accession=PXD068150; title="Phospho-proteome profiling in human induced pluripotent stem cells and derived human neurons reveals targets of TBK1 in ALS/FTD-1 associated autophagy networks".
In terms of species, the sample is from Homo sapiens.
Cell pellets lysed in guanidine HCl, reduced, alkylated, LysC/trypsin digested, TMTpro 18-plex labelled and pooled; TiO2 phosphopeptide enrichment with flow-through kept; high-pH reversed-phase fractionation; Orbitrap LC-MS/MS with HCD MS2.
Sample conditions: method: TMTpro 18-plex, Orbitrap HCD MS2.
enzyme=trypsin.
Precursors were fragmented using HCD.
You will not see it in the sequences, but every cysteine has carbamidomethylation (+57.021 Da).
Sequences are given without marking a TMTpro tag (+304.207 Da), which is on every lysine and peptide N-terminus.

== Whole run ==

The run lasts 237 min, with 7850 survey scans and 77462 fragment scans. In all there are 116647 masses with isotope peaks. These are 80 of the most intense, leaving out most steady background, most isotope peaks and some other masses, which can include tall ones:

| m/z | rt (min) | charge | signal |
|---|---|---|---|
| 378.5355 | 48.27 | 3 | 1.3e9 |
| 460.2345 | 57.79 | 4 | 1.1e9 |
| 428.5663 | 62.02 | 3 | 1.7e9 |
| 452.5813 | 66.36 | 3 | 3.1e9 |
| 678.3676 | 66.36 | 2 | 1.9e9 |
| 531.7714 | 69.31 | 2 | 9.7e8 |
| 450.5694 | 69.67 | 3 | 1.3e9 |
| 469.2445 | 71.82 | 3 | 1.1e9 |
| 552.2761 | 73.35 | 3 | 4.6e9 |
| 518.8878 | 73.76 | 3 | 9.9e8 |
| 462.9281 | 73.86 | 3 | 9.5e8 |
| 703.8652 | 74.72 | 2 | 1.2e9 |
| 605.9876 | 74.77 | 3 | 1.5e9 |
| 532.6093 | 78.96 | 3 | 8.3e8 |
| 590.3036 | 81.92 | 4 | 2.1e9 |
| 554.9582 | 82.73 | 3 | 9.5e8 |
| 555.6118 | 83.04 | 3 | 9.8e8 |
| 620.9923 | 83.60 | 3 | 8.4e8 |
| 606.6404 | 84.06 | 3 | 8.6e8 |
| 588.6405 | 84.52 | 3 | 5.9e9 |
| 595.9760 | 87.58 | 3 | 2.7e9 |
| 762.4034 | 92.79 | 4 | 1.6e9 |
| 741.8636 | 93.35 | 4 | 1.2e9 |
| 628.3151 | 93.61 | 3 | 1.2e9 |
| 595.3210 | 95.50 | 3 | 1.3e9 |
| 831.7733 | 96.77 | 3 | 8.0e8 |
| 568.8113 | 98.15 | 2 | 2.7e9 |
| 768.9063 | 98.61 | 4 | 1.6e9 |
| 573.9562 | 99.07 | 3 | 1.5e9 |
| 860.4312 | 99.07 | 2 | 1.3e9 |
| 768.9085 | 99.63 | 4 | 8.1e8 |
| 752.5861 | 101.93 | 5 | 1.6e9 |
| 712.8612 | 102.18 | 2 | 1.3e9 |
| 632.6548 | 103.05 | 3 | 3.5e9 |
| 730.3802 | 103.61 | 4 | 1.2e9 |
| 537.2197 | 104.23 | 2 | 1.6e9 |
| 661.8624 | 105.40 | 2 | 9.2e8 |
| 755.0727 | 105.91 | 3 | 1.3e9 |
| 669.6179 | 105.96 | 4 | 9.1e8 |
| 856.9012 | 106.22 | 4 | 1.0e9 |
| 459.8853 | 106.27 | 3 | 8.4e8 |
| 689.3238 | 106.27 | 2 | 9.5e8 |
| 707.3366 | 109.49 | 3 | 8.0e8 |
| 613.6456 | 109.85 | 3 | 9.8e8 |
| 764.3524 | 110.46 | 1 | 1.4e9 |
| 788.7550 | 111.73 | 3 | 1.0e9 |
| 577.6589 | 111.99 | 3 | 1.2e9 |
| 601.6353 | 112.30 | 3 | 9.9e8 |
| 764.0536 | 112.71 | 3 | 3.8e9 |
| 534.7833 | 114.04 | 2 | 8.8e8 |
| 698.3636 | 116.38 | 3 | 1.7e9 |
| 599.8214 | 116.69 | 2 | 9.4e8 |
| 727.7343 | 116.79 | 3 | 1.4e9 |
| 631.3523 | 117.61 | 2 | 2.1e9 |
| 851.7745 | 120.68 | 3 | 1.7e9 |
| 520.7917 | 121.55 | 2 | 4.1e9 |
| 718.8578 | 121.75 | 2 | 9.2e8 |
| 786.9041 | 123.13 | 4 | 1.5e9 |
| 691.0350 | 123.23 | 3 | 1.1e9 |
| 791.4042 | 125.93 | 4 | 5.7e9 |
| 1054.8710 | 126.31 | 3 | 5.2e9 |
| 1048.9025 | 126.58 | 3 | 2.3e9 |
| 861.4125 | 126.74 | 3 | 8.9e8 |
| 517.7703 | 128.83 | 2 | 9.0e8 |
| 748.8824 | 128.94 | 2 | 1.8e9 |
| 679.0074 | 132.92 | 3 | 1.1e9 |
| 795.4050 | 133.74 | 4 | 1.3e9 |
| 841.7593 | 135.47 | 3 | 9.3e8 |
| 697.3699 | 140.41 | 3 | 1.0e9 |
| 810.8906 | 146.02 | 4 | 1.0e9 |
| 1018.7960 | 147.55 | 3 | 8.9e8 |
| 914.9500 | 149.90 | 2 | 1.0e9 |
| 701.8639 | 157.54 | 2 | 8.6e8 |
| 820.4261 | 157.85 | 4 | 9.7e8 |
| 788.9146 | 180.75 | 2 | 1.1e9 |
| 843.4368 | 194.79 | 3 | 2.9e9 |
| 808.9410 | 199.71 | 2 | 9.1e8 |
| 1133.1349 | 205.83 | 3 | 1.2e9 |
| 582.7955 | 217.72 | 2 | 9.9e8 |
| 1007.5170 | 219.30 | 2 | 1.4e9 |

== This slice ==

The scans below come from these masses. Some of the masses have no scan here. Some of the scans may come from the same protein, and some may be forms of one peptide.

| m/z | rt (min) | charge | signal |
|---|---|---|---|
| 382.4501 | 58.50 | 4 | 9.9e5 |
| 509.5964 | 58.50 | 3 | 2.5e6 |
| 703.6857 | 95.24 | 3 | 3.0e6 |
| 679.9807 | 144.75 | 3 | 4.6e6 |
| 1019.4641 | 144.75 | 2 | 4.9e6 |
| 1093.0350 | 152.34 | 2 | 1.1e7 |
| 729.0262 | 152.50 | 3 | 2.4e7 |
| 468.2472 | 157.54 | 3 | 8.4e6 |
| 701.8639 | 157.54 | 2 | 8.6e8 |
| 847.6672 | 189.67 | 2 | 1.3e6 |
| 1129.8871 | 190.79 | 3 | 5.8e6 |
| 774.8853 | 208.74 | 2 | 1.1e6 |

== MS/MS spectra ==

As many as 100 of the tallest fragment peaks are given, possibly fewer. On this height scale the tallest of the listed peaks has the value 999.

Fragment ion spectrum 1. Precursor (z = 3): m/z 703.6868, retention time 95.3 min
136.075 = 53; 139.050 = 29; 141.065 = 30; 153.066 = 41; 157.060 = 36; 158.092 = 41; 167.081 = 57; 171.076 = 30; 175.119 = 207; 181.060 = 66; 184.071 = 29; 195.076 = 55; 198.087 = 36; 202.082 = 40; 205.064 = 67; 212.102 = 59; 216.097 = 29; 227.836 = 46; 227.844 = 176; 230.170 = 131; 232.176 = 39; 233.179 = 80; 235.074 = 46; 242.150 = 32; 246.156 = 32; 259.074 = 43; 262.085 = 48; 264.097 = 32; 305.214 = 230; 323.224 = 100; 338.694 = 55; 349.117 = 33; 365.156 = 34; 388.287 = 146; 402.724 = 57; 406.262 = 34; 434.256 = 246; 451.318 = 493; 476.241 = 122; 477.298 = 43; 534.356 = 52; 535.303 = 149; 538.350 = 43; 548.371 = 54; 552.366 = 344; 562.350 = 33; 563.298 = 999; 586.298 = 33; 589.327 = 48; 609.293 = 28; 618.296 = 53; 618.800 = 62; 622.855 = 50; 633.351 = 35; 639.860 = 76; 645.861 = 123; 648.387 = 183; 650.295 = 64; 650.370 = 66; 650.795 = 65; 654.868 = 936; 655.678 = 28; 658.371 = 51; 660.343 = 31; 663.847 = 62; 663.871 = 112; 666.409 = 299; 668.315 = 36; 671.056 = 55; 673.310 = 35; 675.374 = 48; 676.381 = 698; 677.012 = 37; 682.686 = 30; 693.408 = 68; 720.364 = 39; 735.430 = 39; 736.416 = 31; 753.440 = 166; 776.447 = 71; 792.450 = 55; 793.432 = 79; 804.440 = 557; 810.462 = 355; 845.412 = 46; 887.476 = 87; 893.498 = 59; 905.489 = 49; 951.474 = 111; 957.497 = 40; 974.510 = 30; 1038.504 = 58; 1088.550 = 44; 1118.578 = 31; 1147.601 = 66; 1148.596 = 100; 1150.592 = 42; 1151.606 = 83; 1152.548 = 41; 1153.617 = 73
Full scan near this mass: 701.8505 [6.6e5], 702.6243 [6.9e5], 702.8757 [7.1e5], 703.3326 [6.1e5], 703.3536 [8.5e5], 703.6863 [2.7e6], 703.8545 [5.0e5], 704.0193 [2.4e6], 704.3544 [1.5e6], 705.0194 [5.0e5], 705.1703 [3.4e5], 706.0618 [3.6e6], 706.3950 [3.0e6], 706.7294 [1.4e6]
What each peak is: {"int. SN-H2O": 184.071, "int. NT-H2O": 198.087, "int. SN": 202.082, "int. M[Oxidation]G": 205.064, "int. NT": 216.097, "int. M[Oxidation]S": 235.074, "int. IQ": 242.150, "int. NM[Oxidation]": 262.085, "cleaved tag": 305.214, "int. M[Oxidation]SN": 349.117, "a1": 406.262, "b1": 434.256, "y1": 451.318, "y2-H2O": 534.356, "a2": 535.303, "y2": 552.366, "b2": 563.298, "a3": 648.387, "b3-H2O": 658.371, "y3": 666.409, "b3": 676.381, "y4-H2O": 735.430, "y4-NH3": 736.416, "y4": 753.440, "a4": 776.447, "y5-H2O": 792.450, "y5-NH3": 793.432, "b4": 804.440, "y5": 810.462, "b5-CH4SO": 887.476, "y6-CH4SO": 893.498, "b5": 951.474, "y6": 957.497, "b6-CH4SO": 974.510, "b6": 1038.504, "b7-CH4SO": 1088.550, "b7": 1152.548}
Peptide: EEIQM[Oxidation]SNM[Oxidation]GSNTK
Conf.: 99%

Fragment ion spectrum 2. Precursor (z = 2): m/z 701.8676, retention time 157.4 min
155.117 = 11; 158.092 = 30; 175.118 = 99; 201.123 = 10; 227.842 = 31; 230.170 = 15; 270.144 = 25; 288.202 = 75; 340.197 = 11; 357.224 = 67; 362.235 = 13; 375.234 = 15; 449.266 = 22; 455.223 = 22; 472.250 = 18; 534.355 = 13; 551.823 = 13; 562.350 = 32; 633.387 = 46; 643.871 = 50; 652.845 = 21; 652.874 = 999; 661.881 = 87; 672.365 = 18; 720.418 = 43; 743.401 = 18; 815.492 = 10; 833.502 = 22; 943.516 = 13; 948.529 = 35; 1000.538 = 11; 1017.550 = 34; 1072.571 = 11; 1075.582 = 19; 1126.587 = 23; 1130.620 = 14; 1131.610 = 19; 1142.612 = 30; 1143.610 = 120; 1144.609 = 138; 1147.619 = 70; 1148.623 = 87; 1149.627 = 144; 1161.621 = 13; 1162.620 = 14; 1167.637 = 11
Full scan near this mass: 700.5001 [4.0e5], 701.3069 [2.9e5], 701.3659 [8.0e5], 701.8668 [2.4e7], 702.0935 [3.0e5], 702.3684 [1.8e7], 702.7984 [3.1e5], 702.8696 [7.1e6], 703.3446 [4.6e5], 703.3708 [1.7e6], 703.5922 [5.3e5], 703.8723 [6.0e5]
What each peak is: {"y1-NH3": 158.092, "y1": 175.118, "int. SL": 201.123, "y2": 288.202, "y3-H3PO4": 357.224, "b1": 362.235, "b2": 449.266, "y4-H3PO4": 472.250, "a3": 534.355, "b3": 562.350, "b4": 633.387, "precursor-H3PO4++": 652.874, "y6-H3PO4": 672.365, "b5": 720.418, "y7-H3PO4": 743.401, "b6-H2O": 815.492, "b6": 833.502, "y9-H3PO4": 943.516, "b7": 948.529, "b8-H3PO4": 1017.550}
Peptide: GSLASLDS[Phospho]LR
Conf.: 99%

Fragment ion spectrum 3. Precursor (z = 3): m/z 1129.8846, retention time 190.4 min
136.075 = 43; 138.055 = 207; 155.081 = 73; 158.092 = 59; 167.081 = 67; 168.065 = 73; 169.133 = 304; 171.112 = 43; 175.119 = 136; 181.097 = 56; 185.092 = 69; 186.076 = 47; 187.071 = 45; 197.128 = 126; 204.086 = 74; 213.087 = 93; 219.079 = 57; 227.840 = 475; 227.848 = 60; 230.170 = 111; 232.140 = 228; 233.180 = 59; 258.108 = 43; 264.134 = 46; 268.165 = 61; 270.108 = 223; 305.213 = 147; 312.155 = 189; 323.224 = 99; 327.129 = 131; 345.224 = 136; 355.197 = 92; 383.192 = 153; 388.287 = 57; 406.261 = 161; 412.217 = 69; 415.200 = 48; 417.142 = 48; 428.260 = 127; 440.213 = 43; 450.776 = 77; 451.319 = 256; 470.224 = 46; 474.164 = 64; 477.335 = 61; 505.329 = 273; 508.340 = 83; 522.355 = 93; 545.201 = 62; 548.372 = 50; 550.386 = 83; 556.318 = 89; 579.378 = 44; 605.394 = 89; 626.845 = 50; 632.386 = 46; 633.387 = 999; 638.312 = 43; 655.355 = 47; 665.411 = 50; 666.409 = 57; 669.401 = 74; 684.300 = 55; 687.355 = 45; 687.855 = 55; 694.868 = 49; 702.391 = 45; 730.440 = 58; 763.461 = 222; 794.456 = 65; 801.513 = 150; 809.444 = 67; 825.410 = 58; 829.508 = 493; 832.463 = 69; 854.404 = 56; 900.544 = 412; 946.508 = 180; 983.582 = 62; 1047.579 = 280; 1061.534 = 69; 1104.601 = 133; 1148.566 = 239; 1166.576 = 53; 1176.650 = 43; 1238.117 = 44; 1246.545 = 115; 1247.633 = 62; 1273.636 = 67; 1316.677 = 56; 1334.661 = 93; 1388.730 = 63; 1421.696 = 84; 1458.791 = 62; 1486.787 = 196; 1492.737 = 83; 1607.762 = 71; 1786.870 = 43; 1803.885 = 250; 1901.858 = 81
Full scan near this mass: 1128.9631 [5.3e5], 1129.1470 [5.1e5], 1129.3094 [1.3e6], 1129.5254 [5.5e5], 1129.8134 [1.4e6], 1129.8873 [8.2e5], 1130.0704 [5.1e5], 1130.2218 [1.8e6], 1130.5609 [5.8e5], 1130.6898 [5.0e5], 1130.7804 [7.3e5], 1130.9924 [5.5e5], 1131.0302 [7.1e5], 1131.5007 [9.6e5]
What each peak is: {"immonium Y": 136.075, "int. GP": 155.081, "y1-NH3": 158.092, "int. PV-CO": 169.133, "int. VA": 171.112, "y1": 175.119, "int. PD-CO": 185.092, "int. DA": 187.071, "int. PV": 197.128, "int. PD": 213.087, "int. AM[Oxidation]": 219.079, "y2": 232.140, "int. PVA": 268.165, "int. GPD": 270.108, "cleaved tag": 305.213, "int. PVD": 312.155, "int. GPDG": 327.129, "y3": 345.224, "int. PDGL": 383.192, "b1": 406.261, "int. PVAM[Oxidation]": 415.200, "int. M[Oxidation]GPD": 417.142, "y4-H2O": 428.260, "a2": 477.335, "b2": 505.329, "y5-H2O": 556.318, "a3": 605.394, "b3": 633.387, "y6-H2O": 669.401, "b4": 730.440, "a5": 801.513, "b5": 829.508, "y7-H2O": 832.463, "b6": 900.544, "y8-H2O": 946.508, "b7-CH4SO": 983.582, "b7": 1047.579, "y9-H2O": 1061.534, "b8": 1104.601, "y10-H2O": 1148.566, "y10": 1166.576, "y11-H2O": 1247.633, "b10": 1316.677, "y12-H2O": 1334.661, "y13-H3PO4": 1421.696, "a12": 1458.791, "b12": 1486.787, "y14-H3PO4": 1492.737, "y15-H3PO4": 1607.762, "y17-H3PO4": 1803.885, "y17": 1901.858}
Peptide: TVQPVAM[Oxidation]GPDGLPVDAS[Phospho]SVSN[Deamidated]NYIQTLGR
Conf.: 55%
Alternative assignments: TVQPVAM[Oxidation]GPDGLPVDAS[Phospho]SVSNN[Deamidated]YIQTLGR [30%]

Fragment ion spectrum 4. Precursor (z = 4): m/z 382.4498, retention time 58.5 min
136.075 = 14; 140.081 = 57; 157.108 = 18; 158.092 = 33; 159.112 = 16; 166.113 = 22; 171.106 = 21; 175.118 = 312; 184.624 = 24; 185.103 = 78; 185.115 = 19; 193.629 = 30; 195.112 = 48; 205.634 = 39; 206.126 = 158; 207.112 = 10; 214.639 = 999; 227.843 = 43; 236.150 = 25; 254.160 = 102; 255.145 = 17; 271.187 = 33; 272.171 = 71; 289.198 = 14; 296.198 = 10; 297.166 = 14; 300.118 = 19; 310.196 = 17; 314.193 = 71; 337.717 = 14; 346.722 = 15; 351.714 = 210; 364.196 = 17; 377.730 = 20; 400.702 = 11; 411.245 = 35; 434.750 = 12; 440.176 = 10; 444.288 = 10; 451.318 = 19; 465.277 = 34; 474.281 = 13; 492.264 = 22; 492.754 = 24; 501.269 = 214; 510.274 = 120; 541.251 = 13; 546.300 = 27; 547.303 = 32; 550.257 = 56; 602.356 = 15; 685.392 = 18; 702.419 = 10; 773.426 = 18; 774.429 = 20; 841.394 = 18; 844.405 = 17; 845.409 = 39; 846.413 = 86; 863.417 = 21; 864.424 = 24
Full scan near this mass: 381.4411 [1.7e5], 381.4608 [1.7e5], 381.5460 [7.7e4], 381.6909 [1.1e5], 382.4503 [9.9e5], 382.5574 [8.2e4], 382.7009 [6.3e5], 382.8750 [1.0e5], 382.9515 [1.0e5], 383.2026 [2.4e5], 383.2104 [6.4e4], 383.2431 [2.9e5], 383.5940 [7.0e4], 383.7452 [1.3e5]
What each peak is: {"y1-H2O": 157.108, "y1-NH3": 158.092, "y2++": 166.113, "y1": 175.118, "y3-NH3++": 206.126, "y3++": 214.639, "int. PR": 254.160, "int. PSD": 300.118, "b3++": 310.196, "y2-NH3": 314.193, "b4-H3PO4++": 351.714, "y6++": 364.196, "b4++": 400.702, "y3-NH3": 411.245, "b7-H3PO4++": 501.269, "b7-H2O++": 541.251, "b7++": 550.257, "b3-NH3": 602.356, "b4-H3PO4": 702.419}
Peptide: RTGT[Phospho]PSDPRR
Conf.: 98%

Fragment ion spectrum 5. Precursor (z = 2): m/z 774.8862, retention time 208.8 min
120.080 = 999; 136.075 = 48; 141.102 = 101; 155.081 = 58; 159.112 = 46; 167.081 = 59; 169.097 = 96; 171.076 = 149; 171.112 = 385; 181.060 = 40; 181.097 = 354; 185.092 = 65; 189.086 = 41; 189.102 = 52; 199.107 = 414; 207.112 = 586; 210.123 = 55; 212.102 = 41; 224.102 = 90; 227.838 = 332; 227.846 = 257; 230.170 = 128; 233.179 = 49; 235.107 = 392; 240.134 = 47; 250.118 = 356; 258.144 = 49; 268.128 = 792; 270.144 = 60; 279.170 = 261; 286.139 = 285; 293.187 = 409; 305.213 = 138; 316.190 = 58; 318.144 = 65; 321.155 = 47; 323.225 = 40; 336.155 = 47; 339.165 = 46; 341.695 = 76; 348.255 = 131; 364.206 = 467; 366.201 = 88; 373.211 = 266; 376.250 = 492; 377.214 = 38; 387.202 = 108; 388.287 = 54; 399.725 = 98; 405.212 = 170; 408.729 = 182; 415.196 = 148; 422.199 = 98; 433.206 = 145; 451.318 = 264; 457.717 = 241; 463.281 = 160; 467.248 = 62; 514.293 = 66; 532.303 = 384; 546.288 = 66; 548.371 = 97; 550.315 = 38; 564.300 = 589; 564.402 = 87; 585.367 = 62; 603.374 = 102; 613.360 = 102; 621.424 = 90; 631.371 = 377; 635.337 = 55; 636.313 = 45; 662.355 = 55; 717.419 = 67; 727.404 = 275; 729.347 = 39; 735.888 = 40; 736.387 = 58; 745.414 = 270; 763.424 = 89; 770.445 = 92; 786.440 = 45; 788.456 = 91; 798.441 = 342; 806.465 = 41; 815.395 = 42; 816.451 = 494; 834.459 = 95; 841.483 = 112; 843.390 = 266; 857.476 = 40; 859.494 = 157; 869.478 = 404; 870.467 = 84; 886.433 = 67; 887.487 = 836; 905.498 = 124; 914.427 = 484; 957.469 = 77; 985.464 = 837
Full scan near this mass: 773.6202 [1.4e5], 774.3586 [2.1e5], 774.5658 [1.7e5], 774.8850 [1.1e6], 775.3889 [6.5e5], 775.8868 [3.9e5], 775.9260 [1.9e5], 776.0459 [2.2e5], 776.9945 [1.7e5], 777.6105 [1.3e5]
What each peak is: {"immonium F": 120.080, "int. AAP": 240.134, "int. PTS-H2O": 268.128, "int. APT": 270.144, "y2": 279.170, "int. PTS": 286.139, "cleaved tag": 305.213, "int. TSF-H2O": 318.144, "int. TSF": 336.155, "a1": 348.255, "y3": 366.201, "b1": 376.250, "int. PTSF": 433.206, "b2": 463.281, "y4": 467.248, "b3-H3PO4": 532.303, "y5-H2O": 546.288, "y5": 564.300, "b4-H3PO4": 631.371, "y6": 635.337, "b4": 729.347, "b5-H3PO4": 745.414, "a5": 815.395, "b6-H3PO4": 816.451, "b5": 843.390, "a6": 886.433, "b7-H3PO4": 887.487, "b6": 914.427, "a7": 957.469, "b7": 985.464}
Peptide: ASS[Phospho]VNAAPTSFL
Conf.: 98%

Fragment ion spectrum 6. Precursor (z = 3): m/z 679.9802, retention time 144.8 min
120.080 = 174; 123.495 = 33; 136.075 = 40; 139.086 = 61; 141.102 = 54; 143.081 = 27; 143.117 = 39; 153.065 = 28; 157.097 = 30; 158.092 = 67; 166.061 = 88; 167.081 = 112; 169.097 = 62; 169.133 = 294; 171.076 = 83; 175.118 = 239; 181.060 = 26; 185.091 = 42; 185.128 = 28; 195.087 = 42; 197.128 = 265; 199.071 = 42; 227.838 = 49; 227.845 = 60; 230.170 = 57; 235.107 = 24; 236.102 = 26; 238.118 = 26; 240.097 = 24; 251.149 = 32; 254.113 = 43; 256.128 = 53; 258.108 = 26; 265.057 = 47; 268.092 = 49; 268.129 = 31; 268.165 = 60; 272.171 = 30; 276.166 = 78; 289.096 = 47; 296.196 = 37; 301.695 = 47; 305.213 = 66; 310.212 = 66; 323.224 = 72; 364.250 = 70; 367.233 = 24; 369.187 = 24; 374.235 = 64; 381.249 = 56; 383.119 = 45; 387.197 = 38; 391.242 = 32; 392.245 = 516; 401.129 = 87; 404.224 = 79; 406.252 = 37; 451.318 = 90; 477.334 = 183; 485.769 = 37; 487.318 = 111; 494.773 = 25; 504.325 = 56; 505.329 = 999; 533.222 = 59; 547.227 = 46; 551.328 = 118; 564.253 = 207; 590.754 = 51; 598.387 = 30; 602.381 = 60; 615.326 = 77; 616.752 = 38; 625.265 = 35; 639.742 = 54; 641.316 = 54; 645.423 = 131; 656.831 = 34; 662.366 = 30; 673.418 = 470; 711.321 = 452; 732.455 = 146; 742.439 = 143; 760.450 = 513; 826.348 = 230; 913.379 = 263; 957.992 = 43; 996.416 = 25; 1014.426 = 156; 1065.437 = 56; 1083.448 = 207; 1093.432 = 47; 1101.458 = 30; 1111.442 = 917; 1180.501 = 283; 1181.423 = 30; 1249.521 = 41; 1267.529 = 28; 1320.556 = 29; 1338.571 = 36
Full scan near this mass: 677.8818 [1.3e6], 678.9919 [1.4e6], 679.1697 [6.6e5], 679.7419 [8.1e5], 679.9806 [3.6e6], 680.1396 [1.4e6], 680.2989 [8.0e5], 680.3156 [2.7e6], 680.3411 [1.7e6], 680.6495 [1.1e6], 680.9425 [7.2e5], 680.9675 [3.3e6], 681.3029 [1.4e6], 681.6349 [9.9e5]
What each peak is: {"immonium F": 120.080, "int. PA-CO": 141.102, "int. SP-CO": 157.097, "y1-NH3": 158.092, "int. SP-H2O": 167.081, "int. PA": 169.097, "y1": 175.118, "int. SP": 185.091, "int. PAS-H2O": 238.118, "int. PAS": 256.128, "int. PS[Phospho]": 265.057, "y2": 276.166, "int. CQ": 289.096, "cleaved tag": 305.213, "a1": 364.250, "y3-NH3": 387.197, "b1": 392.245, "y3": 404.224, "a2": 477.334, "b2-H2O": 487.318, "b2": 505.329, "y4-NH3": 547.227, "y4": 564.253, "y10-H3PO4++": 590.754, "b3": 602.381, "y10++": 639.742, "a4": 645.423, "b4": 673.418, "y5": 711.321, "a5": 732.455, "b5-H2O": 742.439, "b5": 760.450, "y6": 826.348, "y7": 913.379, "y8-H2O": 996.416, "y8": 1014.426, "y9-H3PO4": 1083.448, "y10-H3PO4": 1180.501, "y9": 1181.423, "y11-H3PO4": 1267.529, "y12-H3PO4": 1338.571}
Peptide: SLPASPS[Phospho]TSDFCQTR
Conf.: 95%

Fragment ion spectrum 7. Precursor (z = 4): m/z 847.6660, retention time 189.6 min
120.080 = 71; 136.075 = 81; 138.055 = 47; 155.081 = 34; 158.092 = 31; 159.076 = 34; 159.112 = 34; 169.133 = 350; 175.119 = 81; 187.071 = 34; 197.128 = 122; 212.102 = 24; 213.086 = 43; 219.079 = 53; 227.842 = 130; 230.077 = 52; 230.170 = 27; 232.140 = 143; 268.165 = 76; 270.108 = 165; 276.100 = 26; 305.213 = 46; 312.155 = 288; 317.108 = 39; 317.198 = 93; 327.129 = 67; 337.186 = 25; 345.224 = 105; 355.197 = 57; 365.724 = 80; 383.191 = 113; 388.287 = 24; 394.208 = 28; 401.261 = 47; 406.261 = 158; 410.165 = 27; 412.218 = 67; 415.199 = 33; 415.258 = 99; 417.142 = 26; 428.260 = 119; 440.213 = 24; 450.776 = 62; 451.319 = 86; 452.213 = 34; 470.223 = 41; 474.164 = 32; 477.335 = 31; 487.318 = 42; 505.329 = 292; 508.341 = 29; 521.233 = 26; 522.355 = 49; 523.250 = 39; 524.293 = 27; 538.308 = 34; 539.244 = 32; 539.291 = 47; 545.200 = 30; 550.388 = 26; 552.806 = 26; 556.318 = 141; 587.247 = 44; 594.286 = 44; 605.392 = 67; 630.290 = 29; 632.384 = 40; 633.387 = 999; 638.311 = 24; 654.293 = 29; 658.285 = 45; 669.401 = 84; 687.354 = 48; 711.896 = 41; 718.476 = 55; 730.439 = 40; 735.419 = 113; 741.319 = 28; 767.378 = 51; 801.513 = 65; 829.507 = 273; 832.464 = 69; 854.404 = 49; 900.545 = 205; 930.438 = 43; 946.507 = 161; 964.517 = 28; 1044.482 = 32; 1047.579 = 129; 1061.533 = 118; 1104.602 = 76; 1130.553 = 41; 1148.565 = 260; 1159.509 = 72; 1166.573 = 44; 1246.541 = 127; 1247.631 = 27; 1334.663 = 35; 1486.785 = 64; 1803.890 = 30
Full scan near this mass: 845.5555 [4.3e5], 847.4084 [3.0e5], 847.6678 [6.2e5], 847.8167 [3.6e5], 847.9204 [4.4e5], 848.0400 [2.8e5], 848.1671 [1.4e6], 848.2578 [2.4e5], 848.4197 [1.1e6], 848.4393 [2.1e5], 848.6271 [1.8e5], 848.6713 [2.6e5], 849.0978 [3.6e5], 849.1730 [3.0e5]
What each peak is: {"immonium Y": 136.075, "int. GP": 155.081, "y1-NH3": 158.092, "int. AS": 159.076, "int. PV-CO": 169.133, "y1": 175.119, "int. DA": 187.071, "int. PV": 197.128, "int. PD": 213.086, "int. AM[Oxidation]": 219.079, "int. N[Deamidated]N": 230.077, "y2": 232.140, "int. PVA": 268.165, "int. GPD": 270.108, "int. AM[Oxidation]G": 276.100, "cleaved tag": 305.213, "int. PVD": 312.155, "int. SN[Deamidated]N": 317.108, "int. GPDG": 327.129, "y3": 345.224, "int. PDGL": 383.191, "b1": 406.261, "int. PVAM[Oxidation]": 415.199, "int. M[Oxidation]GPD": 417.142, "y4-H3PO4": 428.260, "int. PVDAS": 470.223, "a2": 477.335, "b2-H2O": 487.318, "b2": 505.329, "y5-H3PO4": 556.318, "a3": 605.392, "b3": 633.387, "y5": 654.293, "y6-H3PO4": 669.401, "b4": 730.439, "y6": 767.378, "a5": 801.513, "b5": 829.507, "y7-H3PO4": 832.464, "b6": 900.545, "y7": 930.438, "y8-H3PO4": 946.507, "y8": 1044.482, "b7": 1047.579, "y9-H3PO4": 1061.533, "b8": 1104.602, "y10-H3PO4": 1148.565, "y9": 1159.509, "y10": 1246.541, "y11-H3PO4": 1247.631, "y12-H3PO4": 1334.663, "b12": 1486.785, "y17-H3PO4": 1803.890}
Peptide: TVQPVAM[Oxidation]GPDGLPVDASSVSN[Deamidated]NYIQT[Phospho]LGR
Conf.: 90%

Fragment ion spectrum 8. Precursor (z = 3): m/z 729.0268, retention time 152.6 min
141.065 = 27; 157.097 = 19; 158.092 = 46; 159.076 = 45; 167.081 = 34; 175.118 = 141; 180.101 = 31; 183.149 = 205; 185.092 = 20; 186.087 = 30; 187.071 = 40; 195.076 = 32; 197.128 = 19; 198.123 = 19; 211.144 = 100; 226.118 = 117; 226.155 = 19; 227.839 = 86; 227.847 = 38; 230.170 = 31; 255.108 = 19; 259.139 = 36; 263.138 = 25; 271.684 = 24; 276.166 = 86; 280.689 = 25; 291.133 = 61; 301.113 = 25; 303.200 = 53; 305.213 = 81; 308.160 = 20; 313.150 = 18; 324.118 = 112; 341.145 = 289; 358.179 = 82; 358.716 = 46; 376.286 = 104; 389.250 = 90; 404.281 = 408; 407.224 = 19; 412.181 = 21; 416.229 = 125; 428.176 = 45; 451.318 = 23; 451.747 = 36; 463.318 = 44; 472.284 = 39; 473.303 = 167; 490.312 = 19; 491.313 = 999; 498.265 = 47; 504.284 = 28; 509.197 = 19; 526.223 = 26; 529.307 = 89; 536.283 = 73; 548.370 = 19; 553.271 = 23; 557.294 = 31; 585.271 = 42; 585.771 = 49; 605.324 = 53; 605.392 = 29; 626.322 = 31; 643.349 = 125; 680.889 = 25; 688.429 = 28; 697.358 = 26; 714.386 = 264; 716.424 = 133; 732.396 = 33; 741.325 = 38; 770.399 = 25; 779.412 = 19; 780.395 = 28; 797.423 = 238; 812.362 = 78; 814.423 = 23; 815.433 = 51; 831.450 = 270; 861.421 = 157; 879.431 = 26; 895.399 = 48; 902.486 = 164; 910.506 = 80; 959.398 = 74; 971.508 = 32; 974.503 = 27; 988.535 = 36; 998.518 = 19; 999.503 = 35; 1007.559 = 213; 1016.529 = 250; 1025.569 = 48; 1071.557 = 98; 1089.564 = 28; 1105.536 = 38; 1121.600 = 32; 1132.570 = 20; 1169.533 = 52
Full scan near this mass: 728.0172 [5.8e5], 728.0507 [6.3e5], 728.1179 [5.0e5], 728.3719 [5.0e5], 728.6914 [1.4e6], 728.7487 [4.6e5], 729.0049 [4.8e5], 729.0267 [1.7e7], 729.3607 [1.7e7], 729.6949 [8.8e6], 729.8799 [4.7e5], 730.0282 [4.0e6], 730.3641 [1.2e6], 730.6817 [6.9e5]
What each peak is: {"int. SP-CO": 157.097, "y1-NH3": 158.092, "int. DA-CO": 159.076, "int. SP-H2O": 167.081, "y1": 175.118, "int. PL-CO": 183.149, "int. SP": 185.092, "int. AN": 186.087, "int. DA": 187.071, "int. PQ-CO": 198.123, "int. PL": 211.144, "int. PQ": 226.118, "y2-NH3": 259.139, "y2": 276.166, "int. DAN": 301.113, "cleaved tag": 305.213, "int. SPQ": 313.150, "int. PQD": 341.145, "int. PLM[Oxidation]": 358.179, "a1": 376.286, "y3": 389.250, "b1": 404.281, "int. PQDA": 412.181, "int. SPQD": 428.176, "a2": 463.318, "y4-H3PO4": 472.284, "b2-H2O": 473.303, "b2": 491.313, "int. PQDAN": 526.223, "y5-H3PO4": 529.307, "y10-H3PO4++": 536.283, "y10-CH4SO++": 553.271, "y10++": 585.271, "y10++ isotope": 585.771, "y6-H3PO4": 643.349, "a4": 688.429, "y7-H3PO4": 714.386, "b4": 716.424, "y6": 741.325, "y7": 812.362, "b5-NH3": 814.423, "b5": 831.450, "y8-H3PO4": 861.421, "y8-CH4SO": 895.399, "b6": 902.486, "y8": 959.398, "y9-H3PO4": 974.503, "a7": 988.535, "b7-H2O": 998.518, "b7-NH3": 999.503, "b7": 1016.529, "y10-H3PO4": 1071.557, "y10-CH4SO": 1105.536, "y10": 1169.533}
Peptide: VSPQDANPLM[Oxidation]ANGT[Phospho]LTR
Conf.: 99%

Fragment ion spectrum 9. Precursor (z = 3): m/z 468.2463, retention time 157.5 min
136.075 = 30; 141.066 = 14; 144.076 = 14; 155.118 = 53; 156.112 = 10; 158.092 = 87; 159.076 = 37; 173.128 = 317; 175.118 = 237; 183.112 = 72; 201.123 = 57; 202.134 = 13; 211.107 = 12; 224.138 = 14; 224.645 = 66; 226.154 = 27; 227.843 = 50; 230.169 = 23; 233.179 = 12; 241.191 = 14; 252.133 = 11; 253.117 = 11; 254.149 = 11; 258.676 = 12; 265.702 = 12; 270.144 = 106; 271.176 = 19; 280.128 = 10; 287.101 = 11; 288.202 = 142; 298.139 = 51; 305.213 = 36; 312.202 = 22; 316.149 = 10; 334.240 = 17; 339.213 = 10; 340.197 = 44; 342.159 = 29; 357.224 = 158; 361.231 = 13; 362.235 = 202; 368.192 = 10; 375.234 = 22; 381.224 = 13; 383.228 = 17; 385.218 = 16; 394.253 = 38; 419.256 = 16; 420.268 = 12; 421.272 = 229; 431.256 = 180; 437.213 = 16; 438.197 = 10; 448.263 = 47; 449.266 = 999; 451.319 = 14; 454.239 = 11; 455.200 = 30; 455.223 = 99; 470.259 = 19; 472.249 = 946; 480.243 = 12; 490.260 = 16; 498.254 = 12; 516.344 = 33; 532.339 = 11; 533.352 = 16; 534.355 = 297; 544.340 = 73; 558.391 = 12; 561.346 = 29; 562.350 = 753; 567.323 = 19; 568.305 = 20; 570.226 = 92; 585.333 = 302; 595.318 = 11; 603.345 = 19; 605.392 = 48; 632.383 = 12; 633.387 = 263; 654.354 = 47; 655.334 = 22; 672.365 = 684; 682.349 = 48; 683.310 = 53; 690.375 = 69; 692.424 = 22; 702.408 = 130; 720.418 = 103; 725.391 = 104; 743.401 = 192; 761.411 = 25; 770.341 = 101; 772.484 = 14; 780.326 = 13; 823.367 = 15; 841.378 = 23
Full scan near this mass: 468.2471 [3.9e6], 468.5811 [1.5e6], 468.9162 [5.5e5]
The same neutral mass as scan 2, in a different charge state and at about the same time. The peaks in common include scan 2's b1, b2, b3, b4, b5, y1 and y2.
What each peak is: {"int. AS-H2O": 141.066, "y1-NH3": 158.092, "int. AS": 159.076, "int. SL-CO": 173.128, "y1": 175.118, "int. SL-H2O": 183.112, "int. SL": 201.123, "y2-NH3": 271.176, "y2": 288.202, "int. SLD-H2O": 298.139, "cleaved tag": 305.213, "int. SLD": 316.149, "a1": 334.240, "y5++": 342.159, "y3-H3PO4": 357.224, "b1": 362.235, "a2": 421.272, "b2-H2O": 431.256, "b2": 449.266, "y3": 455.200, "y4-H3PO4": 472.249, "a3": 534.355, "b3-H2O": 544.340, "b3": 562.350, "y4": 570.226, "y5-H3PO4": 585.333, "a4": 605.392, "b4": 633.387, "y6-H3PO4": 672.365, "y5": 683.310, "a5": 692.424, "b5-H2O": 702.408, "b5": 720.418, "y7-H3PO4": 743.401, "y6": 770.341, "y7-H2O": 823.367, "y7": 841.378}
Peptide: GSLASLDS[Phospho]LR
Conf.: 99%

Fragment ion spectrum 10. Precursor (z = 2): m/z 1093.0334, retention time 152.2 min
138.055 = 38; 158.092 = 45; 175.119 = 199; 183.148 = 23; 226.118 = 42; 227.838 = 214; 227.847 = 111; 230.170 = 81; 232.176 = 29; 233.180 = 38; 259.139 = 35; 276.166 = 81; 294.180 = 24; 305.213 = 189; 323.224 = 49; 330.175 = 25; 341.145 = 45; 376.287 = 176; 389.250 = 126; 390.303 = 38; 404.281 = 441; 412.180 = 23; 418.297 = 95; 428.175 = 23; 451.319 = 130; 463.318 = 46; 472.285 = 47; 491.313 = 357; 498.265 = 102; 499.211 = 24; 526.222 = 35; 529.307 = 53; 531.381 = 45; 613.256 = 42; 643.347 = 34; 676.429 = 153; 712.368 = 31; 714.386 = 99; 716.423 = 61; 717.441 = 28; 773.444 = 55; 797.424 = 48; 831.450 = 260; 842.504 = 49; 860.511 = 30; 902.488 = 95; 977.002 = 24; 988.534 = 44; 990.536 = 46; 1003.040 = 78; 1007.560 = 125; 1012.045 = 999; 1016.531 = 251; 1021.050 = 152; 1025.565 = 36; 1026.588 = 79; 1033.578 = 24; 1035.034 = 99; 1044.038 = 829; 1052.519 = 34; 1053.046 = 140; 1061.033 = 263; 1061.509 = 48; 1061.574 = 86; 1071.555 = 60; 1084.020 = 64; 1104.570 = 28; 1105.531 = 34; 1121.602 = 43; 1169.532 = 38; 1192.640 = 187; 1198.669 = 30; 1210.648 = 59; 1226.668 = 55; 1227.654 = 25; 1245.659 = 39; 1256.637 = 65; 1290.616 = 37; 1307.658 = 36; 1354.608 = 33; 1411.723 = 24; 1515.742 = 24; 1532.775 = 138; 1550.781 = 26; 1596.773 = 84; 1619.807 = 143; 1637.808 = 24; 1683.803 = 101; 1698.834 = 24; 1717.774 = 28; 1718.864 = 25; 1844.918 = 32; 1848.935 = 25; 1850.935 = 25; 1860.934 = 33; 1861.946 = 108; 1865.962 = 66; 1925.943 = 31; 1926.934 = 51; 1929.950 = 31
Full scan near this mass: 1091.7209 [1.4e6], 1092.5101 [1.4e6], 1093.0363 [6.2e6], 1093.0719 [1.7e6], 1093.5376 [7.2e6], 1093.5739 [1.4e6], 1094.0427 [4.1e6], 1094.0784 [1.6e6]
Same neutral mass as scan 8, in a different charge state and at about the same time. Recurring here: scan 8's b4, b5, b6, b7, y1, y2, y3 and y10.
What each peak is: {"y1-NH3": 158.092, "y1": 175.119, "int. PQ": 226.118, "y2-NH3": 259.139, "y2": 276.166, "cleaved tag": 305.213, "int. PQD": 341.145, "a1": 376.287, "y3": 389.250, "b1": 404.281, "int. PQDA": 412.180, "int. SPQD": 428.175, "a2": 463.318, "y4-H3PO4": 472.285, "b2": 491.313, "int. PQDAN": 526.222, "y5-H3PO4": 529.307, "y6-H3PO4": 643.347, "y7-H3PO4": 714.386, "b4": 716.423, "b5": 831.450, "b6": 902.488, "a7": 988.534, "b7": 1016.531, "precursor-H3PO4++": 1044.038, "precursor-CH4SO++": 1061.033, "y10-H3PO4": 1071.555, "precursor-H2O++": 1084.020, "y10-CH4SO": 1105.531, "y10": 1169.532, "a9": 1198.669, "b9": 1226.668, "y12-H3PO4": 1256.637, "y12-CH4SO": 1290.616, "y12": 1354.608, "y15-H3PO4": 1596.773, "y16-H3PO4": 1683.803, "b14-H3PO4": 1698.834, "y16-CH4SO": 1717.774}
Peptide: VSPQDANPLM[Oxidation]ANGT[Phospho]LTR
Conf.: 99%

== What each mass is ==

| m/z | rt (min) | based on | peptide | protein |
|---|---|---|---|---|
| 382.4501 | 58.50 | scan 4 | RTGT[Phospho]PSDPRR | CTNND1 |
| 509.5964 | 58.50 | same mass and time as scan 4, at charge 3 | RTGT[Phospho]PSDPRR | CTNND1 |
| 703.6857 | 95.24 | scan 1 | EEIQM[Oxidation]SNM[Oxidation]GSNTK | CTNND1 |
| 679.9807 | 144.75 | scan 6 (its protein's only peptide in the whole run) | SLPASPS[Phospho]TSDFCQTR | SSX2IP (rests on one peptide) |
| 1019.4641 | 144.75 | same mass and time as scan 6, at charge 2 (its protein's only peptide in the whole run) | SLPASPS[Phospho]TSDFCQTR | SSX2IP (rests on one peptide) |
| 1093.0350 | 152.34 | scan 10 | VSPQDANPLM[Oxidation]ANGT[Phospho]LTR | CTNND1 |
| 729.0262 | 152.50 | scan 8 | VSPQDANPLM[Oxidation]ANGT[Phospho]LTR | CTNND1 |
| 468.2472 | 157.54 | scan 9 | GSLASLDS[Phospho]LR | CTNND1 |
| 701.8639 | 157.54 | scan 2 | GSLASLDS[Phospho]LR | CTNND1 |
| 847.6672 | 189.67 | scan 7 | TVQPVAM[Oxidation]GPDGLPVDASSVSN[Deamidated]NYIQT[Phospho]LGR | CTNND1 |
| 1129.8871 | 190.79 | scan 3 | TVQPVAM[Oxidation]GPDGLPVDAS[Phospho]SVSN[Deamidated]NYIQTLGR (uncertain) | CTNND1 |
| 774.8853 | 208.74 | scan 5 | ASS[Phospho]VNAAPTSFL | ETAA1 |

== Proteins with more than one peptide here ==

- Scans 1, 2, 3, 4, 7, 8, 9 and 10: 5 peptides of Catenin delta-1 (CTNND1, O60716). These scans cover residues 46-62, 152-180, 307-316, 345-354 and 886-898 of its 968 residues.